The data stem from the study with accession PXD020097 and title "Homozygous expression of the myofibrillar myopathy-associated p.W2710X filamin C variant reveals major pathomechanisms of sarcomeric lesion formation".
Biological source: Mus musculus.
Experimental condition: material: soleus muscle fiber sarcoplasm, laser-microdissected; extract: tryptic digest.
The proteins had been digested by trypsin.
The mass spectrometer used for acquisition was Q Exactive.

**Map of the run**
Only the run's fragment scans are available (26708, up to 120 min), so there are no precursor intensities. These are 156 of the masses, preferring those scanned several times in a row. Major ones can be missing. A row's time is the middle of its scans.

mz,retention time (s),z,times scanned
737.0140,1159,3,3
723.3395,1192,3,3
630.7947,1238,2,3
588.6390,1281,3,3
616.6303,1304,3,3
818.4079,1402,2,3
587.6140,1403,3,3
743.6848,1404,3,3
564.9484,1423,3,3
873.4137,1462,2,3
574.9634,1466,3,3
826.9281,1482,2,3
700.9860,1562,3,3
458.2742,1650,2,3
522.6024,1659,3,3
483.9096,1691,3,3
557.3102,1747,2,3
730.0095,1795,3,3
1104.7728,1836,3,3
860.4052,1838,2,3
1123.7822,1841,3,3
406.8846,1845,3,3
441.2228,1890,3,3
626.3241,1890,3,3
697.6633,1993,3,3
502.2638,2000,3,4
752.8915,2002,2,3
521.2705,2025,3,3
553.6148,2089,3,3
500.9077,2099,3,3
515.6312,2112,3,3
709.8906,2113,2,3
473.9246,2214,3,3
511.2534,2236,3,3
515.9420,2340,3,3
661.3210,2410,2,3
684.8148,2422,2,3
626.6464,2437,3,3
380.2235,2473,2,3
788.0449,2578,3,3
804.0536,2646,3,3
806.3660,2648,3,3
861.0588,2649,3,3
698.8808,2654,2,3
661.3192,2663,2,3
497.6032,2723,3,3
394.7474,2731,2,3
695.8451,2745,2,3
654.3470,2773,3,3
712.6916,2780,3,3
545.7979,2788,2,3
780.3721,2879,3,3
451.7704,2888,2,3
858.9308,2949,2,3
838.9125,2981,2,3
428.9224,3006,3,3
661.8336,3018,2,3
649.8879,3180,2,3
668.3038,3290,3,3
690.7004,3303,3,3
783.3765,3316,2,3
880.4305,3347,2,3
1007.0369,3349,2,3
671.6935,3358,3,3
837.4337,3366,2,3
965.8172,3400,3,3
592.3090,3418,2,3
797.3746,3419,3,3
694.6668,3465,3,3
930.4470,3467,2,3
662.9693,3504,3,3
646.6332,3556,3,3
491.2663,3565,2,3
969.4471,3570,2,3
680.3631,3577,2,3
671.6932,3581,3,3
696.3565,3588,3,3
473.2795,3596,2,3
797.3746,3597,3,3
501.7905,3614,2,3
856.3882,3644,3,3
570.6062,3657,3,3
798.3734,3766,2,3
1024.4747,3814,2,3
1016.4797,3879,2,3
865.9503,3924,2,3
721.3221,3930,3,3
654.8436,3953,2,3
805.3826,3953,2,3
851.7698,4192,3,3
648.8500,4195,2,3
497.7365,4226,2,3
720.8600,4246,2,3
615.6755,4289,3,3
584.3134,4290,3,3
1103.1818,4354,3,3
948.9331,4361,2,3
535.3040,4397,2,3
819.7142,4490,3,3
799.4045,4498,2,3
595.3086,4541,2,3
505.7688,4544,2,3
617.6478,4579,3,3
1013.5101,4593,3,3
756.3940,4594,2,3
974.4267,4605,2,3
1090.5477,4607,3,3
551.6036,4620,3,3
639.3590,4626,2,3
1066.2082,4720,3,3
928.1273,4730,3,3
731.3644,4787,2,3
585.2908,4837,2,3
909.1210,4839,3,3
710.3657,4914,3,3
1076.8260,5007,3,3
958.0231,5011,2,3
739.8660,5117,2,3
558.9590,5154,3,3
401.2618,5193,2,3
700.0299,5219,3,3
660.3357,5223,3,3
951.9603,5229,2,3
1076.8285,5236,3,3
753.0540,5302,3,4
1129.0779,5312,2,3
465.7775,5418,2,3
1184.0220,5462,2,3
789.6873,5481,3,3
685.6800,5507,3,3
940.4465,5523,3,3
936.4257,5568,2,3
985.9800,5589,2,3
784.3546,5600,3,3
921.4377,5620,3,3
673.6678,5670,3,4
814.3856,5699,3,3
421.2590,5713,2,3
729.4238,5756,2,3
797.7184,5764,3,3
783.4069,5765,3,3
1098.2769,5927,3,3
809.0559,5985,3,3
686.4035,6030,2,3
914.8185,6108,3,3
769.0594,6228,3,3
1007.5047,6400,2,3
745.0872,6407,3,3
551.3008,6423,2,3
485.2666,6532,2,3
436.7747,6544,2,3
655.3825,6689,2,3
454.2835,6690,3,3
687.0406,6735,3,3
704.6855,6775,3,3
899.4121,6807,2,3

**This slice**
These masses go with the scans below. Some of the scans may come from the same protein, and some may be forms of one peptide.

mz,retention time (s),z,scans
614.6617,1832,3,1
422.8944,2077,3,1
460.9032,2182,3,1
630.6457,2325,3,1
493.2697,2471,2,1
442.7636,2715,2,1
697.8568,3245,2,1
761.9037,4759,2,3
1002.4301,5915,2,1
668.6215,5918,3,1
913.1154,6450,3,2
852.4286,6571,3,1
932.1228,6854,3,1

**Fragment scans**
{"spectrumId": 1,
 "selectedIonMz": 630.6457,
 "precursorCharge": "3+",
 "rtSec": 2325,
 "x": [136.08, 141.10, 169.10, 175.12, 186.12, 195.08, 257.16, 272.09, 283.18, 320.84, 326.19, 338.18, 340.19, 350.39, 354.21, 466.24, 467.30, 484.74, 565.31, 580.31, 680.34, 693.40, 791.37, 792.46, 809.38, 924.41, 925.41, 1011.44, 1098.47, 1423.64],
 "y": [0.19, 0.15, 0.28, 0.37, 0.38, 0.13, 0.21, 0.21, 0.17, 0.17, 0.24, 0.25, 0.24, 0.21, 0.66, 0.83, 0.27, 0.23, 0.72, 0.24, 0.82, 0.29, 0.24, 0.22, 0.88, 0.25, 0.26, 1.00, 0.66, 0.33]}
Ranking:
1. [+57.0215]-LPAKPEVSSDEDVQYR (70%)
2. anything else (30%)
Matched peaks:
136.08 → Imm-Y
141.10 → int(PA-CO)
169.10 → int(PA)
175.12 → y1
338.18 → y2
466.24 → y3
467.30 → b4
565.31 → y4
680.34 → y5
693.40 → b6
791.37 → y6-H2O
792.46 → b7
809.38 → y6
924.41 → y7
925.41 → y7 isotope
1011.44 → y8
1098.47 → y9
1423.64 → y12

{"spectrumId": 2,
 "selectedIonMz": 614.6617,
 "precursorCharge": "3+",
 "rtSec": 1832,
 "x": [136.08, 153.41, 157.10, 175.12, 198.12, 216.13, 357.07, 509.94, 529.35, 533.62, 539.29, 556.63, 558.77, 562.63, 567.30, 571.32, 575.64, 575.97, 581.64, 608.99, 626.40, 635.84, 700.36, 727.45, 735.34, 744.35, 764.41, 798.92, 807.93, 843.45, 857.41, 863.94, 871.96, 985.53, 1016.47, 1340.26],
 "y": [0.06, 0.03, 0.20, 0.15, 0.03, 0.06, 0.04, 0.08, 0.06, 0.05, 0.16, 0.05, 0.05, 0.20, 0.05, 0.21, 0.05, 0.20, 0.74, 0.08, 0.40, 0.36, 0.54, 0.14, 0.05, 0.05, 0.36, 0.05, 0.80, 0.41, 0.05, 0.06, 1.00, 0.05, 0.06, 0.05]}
Ranking:
1. VGASKEEREETPIQLR (99%)
Matched peaks:
157.10 → b2
175.12 → y1
198.12 → int(SK-H2O)
216.13 → int(SK)
529.35 → y4
562.63 → y14(3+)
571.32 → y9(2+)
581.64 → y15(3+)
608.99 → parent-NH3(3+)
626.40 → y5
635.84 → y10(2+)
700.36 → y11(2+)
727.45 → y6
764.41 → y12(2+)
798.92 → y13-H2O(2+)
807.93 → y13(2+)
843.45 → y14(2+)
871.96 → y15(2+)
985.53 → y8

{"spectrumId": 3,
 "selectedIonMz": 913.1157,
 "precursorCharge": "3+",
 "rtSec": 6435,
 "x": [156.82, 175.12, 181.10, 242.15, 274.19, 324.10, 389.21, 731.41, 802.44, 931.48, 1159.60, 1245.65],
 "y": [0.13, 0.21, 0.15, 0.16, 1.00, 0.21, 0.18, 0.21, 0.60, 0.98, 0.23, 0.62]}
Ranking:
1. YC[+57.0215]GQLQMIQEQISNLEAQITDVR (90%)
Matched peaks:
175.12 → y1
242.15 → int(QL)
274.19 → y2
324.10 → b2
389.21 → y3
731.41 → y6
802.44 → y7
931.48 → y8
1245.65 → y11

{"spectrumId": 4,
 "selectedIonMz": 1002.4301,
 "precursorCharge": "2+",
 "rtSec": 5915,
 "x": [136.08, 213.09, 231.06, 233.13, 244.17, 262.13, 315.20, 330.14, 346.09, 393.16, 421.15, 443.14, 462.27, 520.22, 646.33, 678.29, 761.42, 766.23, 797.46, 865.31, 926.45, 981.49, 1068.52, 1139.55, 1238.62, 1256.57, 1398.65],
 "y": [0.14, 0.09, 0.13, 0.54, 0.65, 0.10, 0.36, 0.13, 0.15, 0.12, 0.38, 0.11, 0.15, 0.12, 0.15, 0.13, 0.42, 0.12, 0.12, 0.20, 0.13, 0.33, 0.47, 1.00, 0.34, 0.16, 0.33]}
Ranking:
1. DDDPYC[+57.0215]VAC[+57.0215]FGELFAPK (99%)
Matched peaks:
136.08 → Imm-Y
213.09 → int(DP)
231.06 → b2
244.17 → y2
315.20 → y3
346.09 → b3
421.15 → int(PYC[+57.0215])
443.14 → b4
462.27 → y4
520.22 → int(PYC[+57.0215]V)
761.42 → y7
766.23 → b6
865.31 → b7
1068.52 → y9
1139.55 → y10
1238.62 → y11
1398.65 → y12

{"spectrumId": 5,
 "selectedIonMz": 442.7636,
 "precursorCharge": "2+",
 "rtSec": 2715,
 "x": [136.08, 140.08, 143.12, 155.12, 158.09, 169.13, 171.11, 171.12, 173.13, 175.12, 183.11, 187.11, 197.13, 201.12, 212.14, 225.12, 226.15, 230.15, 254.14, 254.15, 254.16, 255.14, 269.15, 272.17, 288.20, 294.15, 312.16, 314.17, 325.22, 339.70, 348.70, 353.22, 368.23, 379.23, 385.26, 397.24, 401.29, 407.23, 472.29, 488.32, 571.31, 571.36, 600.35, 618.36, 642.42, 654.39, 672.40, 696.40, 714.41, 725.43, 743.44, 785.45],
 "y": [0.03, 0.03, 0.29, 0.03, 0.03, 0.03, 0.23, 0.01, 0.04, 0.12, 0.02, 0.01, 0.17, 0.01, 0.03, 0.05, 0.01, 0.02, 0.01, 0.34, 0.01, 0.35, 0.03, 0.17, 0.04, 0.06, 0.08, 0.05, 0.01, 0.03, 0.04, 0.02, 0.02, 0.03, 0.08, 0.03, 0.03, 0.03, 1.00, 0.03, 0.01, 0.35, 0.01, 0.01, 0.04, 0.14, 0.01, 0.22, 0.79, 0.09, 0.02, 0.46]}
Ranking:
1. AVPDTIIR (80%)
2. anything else (20%)
Matched peaks:
143.12 → a2
158.09 → y1-NH3
171.11 → b2
175.12 → y1
288.20 → y2
312.16 → int(VPD)
348.70 → y6-H2O(2+)
401.29 → y3
696.40 → y6-H2O
714.41 → y6

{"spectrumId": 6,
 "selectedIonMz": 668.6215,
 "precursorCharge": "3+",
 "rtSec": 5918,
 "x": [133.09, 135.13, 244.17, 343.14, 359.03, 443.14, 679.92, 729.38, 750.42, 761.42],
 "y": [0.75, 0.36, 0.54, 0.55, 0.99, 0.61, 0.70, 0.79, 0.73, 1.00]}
Same neutral mass as scan 4, in a different charge state and at about the same time. The peaks in common include scan 4's b4, y2 and y7.
Ranking:
1. DDDPYC[+57.0215]VAC[+57.0215]FGELFAPK (60%)
2. anything else (40%)
Matched peaks:
244.17 → y2
443.14 → b4
761.42 → y7

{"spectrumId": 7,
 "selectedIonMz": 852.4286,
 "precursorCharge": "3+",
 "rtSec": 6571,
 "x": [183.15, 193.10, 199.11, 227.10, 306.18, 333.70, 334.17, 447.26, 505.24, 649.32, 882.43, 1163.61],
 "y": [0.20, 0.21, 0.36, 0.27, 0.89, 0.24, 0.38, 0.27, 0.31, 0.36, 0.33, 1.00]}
Ranking:
1. [+57.0215]-YILSDSSPVPEFPLAYLTSENR (40%)
2. anything else (60%)
Matched peaks:
193.10 → a1
199.11 → int(PE-CO)
227.10 → int(PE)
306.18 → a2
334.17 → b2
447.26 → b3
505.24 → y4
649.32 → b5
882.43 → y7
1163.61 → y10

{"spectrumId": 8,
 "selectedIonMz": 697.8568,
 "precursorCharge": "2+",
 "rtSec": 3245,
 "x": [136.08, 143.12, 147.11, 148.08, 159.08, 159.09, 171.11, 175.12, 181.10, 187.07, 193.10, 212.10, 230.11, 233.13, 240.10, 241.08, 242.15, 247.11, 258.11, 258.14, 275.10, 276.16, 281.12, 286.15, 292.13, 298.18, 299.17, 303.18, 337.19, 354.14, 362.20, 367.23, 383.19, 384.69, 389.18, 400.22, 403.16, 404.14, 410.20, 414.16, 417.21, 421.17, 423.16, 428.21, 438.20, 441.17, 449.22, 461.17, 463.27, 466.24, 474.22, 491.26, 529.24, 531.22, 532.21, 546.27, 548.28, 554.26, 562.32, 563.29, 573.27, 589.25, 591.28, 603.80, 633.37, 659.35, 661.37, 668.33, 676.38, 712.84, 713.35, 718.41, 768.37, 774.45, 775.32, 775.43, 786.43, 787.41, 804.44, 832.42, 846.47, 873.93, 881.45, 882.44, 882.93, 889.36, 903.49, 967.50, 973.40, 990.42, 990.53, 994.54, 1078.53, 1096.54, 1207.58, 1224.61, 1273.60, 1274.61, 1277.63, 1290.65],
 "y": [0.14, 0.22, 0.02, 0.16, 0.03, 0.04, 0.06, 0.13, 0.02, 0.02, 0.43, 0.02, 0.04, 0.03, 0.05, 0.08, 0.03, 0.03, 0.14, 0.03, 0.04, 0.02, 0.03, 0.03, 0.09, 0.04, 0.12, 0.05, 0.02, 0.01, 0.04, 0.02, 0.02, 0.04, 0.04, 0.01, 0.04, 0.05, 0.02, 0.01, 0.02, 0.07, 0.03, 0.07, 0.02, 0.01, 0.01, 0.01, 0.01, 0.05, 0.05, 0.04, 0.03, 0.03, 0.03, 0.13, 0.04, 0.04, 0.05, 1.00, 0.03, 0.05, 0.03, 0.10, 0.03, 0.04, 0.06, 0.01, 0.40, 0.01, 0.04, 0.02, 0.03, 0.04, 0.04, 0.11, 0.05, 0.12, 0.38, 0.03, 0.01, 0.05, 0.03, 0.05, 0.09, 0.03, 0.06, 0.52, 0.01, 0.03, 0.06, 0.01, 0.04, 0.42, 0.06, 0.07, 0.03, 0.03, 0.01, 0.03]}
Ranking:
1. GLQEYQLPYQR (99%)
Matched peaks:
136.08 → Imm-Y
143.12 → a2
171.11 → b2
175.12 → y1
230.11 → int(QE-CO)
240.10 → int(QE-H2O)
242.15 → int(LQ)
258.11 → int(QE)
286.15 → y2-NH3
292.13 → int(YQ)
299.17 → b3
303.18 → y2
389.18 → int(PYQ)
400.22 → a4
403.16 → int(QEY-H2O)
410.20 → b4-H2O
421.17 → int(QEY)
428.21 → b4
449.22 → y3-NH3
466.24 → y3
546.27 → y4-NH3
563.29 → y4
573.27 → b5-H2O
591.28 → b5
603.80 → y9-H2O(2+)
659.35 → y5-NH3
676.38 → y5
787.41 → y6-NH3
804.44 → y6
832.42 → b7
967.50 → y7
1078.53 → y8-H2O
1096.54 → y8
1207.58 → y9-NH3
1224.61 → y9

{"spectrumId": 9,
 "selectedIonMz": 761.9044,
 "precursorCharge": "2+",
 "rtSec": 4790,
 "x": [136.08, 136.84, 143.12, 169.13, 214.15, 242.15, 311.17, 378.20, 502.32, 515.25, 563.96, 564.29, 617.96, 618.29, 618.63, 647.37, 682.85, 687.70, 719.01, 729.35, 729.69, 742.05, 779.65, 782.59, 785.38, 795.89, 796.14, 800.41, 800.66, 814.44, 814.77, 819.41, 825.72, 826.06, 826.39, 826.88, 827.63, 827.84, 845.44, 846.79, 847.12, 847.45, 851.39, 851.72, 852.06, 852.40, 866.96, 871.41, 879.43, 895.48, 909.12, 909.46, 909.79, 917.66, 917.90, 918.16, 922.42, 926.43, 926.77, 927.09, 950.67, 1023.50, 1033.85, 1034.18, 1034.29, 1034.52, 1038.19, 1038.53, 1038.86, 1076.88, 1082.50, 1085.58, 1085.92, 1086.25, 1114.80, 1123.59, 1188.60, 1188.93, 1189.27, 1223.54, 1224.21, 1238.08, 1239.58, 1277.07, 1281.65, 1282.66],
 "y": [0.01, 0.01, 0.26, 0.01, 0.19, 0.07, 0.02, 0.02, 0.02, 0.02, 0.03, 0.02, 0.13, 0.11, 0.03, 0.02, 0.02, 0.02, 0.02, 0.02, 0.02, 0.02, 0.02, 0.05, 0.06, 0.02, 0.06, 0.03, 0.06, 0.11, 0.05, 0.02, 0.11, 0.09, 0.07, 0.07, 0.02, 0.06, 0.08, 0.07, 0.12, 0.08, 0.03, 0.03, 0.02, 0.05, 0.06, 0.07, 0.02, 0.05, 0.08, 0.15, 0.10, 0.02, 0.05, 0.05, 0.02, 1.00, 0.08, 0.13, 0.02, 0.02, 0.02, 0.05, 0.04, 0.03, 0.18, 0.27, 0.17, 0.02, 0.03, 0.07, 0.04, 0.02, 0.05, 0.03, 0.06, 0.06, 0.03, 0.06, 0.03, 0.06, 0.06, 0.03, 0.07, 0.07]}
Ranking: none found

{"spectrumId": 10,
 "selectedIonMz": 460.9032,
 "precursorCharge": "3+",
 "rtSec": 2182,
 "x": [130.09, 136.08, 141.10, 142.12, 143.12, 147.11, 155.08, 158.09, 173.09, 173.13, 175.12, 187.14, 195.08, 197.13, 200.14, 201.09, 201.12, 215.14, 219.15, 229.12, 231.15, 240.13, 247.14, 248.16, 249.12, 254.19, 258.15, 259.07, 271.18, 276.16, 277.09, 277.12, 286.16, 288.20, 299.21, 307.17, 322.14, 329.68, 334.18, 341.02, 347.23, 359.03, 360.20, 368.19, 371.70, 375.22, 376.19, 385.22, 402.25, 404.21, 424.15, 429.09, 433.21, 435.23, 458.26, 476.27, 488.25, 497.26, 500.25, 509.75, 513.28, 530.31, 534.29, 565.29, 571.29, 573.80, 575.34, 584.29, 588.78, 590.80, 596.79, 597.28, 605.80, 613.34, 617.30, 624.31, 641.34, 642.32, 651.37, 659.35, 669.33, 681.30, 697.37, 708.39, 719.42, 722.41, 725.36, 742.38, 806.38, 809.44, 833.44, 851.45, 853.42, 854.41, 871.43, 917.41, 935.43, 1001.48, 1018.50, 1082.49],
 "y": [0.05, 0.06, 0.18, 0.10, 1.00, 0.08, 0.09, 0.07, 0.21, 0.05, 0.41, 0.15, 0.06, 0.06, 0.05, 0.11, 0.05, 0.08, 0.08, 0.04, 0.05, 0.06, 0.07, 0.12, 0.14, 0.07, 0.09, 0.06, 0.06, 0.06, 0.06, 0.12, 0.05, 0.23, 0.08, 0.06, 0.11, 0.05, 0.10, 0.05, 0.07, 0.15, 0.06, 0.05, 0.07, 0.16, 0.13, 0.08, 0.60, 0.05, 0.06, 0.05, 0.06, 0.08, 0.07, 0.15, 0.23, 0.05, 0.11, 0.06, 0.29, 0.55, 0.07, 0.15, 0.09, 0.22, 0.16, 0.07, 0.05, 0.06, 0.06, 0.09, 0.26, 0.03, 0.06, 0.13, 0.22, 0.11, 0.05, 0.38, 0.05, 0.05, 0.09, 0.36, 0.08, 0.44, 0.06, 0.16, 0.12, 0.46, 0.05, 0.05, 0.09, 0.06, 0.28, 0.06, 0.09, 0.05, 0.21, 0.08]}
Ranking:
1. [+57.0215]-IKFEM[+15.9949]EQNLR (90%)
Matched peaks:
141.10 → b2-H2O(2+)
143.12 → a1
158.09 → y1-NH3
175.12 → y1
271.18 → y2-NH3
288.20 → y2
299.21 → b2
385.22 → y3-NH3
402.25 → y3
424.15 → int(FEM[+15.9949])
513.28 → y4-NH3
530.31 → y4
573.80 → y9-CH4SO(2+)
596.79 → y9-H2O(2+)
597.28 → y9-NH3(2+)
605.80 → y9(2+)
641.34 → y5-H2O
642.32 → y5-NH3
659.35 → y5
742.38 → y6-CH4SO
806.38 → y6
871.43 → y7-CH4SO
917.41 → y7-H2O
935.43 → y7
1018.50 → y8-CH4SO
1082.49 → y8

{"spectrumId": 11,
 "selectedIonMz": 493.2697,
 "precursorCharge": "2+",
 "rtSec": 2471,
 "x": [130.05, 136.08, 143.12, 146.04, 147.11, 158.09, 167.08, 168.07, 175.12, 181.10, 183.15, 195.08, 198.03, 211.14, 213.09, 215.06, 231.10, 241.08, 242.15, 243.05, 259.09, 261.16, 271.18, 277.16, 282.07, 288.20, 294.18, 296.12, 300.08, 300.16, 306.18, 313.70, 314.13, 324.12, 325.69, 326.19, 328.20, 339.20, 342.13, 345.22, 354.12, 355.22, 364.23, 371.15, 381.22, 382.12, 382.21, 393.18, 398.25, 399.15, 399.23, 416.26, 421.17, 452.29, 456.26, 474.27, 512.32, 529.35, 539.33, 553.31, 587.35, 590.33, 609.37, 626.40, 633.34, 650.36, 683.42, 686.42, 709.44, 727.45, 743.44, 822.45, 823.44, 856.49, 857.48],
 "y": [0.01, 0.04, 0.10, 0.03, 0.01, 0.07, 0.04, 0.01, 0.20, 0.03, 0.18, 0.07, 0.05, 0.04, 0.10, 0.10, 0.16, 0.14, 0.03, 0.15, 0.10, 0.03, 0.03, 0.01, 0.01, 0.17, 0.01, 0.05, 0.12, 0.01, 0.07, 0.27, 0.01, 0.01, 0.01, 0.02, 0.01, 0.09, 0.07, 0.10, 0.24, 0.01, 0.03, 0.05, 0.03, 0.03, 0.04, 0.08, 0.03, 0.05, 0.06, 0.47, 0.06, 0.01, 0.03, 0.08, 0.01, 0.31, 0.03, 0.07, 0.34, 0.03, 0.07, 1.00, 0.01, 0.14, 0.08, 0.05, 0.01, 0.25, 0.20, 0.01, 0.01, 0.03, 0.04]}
Against scan 2, the neutral mass is about 856.44 Da lighter. Shared peaks include that scan's y1, y4, y5 and y6.
Ranking:
1. EETPIQLR (99%)
Matched peaks:
158.09 → y1-NH3
175.12 → y1
183.15 → int(PI-CO)
211.14 → int(PI)
231.10 → a2
241.08 → b2-H2O
242.15 → int(IQ)
259.09 → b2
271.18 → y2-NH3
288.20 → y2
313.70 → y5(2+)
339.20 → int(PIQ)
342.13 → b3-H2O
355.22 → y6-H2O(2+)
364.23 → y6(2+)
398.25 → y3-H2O
399.23 → y3-NH3
416.26 → y3
452.29 → int(PIQL)
512.32 → y4-NH3
529.35 → y4
609.37 → y5-NH3
626.40 → y5
709.44 → y6-H2O
727.45 → y6
856.49 → y7

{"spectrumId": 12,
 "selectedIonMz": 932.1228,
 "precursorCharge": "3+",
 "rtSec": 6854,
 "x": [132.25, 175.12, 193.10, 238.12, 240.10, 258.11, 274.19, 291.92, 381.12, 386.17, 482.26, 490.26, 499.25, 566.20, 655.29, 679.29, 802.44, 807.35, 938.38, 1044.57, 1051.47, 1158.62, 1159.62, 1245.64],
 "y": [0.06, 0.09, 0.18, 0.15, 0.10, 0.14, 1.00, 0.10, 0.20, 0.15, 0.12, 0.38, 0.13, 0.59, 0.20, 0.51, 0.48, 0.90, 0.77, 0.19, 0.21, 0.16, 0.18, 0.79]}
Relative to scan 3, the neutral mass is about 57.02 Da heavier. Shared peaks include that scan's y1, y2, y7 and y11. Shifted by that mass: that scan's b2 to 381.12.
Ranking:
1. [+57.0215]-YC[+57.0215]GQLQMIQEQISNLEAQITDVR (75%)
2. anything else (25%)
Matched peaks:
175.12 → y1
193.10 → a1
240.10 → int(QE-H2O)
258.11 → int(QE)
274.19 → y2
381.12 → b2
386.17 → int(QEQ)
490.26 → y4
499.25 → int(IQEQ)
566.20 → b4
679.29 → b5
802.44 → y7
807.35 → b6
938.38 → b7
1044.57 → y9
1051.47 → b8
1158.62 → y10
1159.62 → y10 isotope
1245.64 → y11

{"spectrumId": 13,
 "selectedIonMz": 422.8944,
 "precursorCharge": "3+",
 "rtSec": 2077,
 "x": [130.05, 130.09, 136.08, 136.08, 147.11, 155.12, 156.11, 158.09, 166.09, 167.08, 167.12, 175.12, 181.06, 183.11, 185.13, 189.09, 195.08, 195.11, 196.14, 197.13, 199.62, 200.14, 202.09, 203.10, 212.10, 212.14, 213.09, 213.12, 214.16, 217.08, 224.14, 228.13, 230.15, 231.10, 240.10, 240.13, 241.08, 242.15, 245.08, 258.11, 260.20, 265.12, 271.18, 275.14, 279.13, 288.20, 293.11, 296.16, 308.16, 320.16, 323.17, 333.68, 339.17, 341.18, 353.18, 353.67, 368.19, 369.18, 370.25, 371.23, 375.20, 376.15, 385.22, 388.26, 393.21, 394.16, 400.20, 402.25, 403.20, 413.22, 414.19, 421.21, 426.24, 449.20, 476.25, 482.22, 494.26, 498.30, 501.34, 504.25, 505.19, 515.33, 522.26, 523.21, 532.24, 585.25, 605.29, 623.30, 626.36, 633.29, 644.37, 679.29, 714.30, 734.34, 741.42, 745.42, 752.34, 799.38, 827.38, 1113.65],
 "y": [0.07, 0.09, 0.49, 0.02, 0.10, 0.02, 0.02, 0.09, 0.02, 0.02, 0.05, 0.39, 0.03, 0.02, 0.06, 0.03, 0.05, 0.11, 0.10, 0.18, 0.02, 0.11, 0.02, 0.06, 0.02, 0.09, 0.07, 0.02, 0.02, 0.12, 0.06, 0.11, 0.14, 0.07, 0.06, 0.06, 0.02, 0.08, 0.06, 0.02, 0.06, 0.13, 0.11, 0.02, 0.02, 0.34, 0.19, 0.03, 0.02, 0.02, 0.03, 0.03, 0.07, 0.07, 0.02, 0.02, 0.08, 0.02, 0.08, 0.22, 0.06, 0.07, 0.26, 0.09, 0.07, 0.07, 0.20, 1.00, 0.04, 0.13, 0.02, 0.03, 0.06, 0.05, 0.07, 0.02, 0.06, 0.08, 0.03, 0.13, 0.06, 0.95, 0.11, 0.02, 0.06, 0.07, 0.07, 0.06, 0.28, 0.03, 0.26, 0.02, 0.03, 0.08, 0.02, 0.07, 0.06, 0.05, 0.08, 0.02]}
Ranking:
1. TKYETELNLR (90%)
Matched peaks:
136.08 → Imm-Y
158.09 → y1-NH3
175.12 → y1
200.14 → int(LN-CO)
203.10 → int(ET-CO)
212.14 → b2-H2O
213.09 → int(ET-H2O)
213.12 → b2-NH3
228.13 → int(LN)
230.15 → b2
231.10 → int(ET)
265.12 → int(YE-CO)
271.18 → y2-NH3
288.20 → y2
293.11 → int(YE)
375.20 → b3-H2O
376.15 → int(YET-H2O)
385.22 → y3-NH3
393.21 → b3
394.16 → int(YET)
402.25 → y3
403.20 → int(KYE-H2O)
421.21 → int(KYE)
494.26 → a4
498.30 → y4-NH3
504.25 → b4-H2O
515.33 → y4
522.26 → b4
523.21 → int(YETE)
605.29 → b5-H2O
623.30 → b5
626.36 → y5-H2O
644.37 → y5
734.34 → b6-H2O
745.42 → y6
752.34 → b6

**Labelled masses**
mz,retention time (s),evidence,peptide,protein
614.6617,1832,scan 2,VGASKEEREETPIQLR,Tcap
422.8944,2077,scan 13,TKYETELNLR,"KRT14 of Homo sapiens (or a close relative), a contaminant"
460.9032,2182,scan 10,[+57.0215]-IKFEM[+15.9949]EQNLR,"KRT9 of Homo sapiens (or a close relative), a contaminant"
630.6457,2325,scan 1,[+57.0215]-LPAKPEVSSDEDVQYR (uncertain),"Hadha, if the peptide is right"
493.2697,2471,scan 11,EETPIQLR,Tcap
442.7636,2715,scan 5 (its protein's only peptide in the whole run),AVPDTIIR (uncertain),"Lrp11, if the peptide is right (rests on one peptide)"
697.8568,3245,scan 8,GLQEYQLPYQR,Tcap
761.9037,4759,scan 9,unlabelled,-
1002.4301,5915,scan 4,DDDPYC[+57.0215]VAC[+57.0215]FGELFAPK,Fhl3
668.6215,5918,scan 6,DDDPYC[+57.0215]VAC[+57.0215]FGELFAPK (uncertain),"Fhl3, if the peptide is right"
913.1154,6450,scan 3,YC[+57.0215]GQLQMIQEQISNLEAQITDVR,"KRT9 of Homo sapiens (or a close relative), a contaminant"
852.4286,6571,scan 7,[+57.0215]-YILSDSSPVPEFPLAYLTSENR (only a guess),"Cpt2, if the peptide is right"
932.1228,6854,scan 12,[+57.0215]-YC[+57.0215]GQLQMIQEQISNLEAQITDVR (uncertain),"KRT9 of Homo sapiens (or a close relative), a contaminant, if the peptide is right"

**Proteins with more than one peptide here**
- Scans 2, 8 and 11: 3 peptides of Telethonin (Tcap, O70548). These scans cover residues 77-87 and 99-114 of its 167 residues.
- Scans 3 and 10: 2 peptides of Keratin, type I cytoskeletal 9 (KRT9, P35527, Homo sapiens), a common contaminant. These scans cover residues 241-250 and 405-427 of its 623 residues. Scan 12 may belong here too.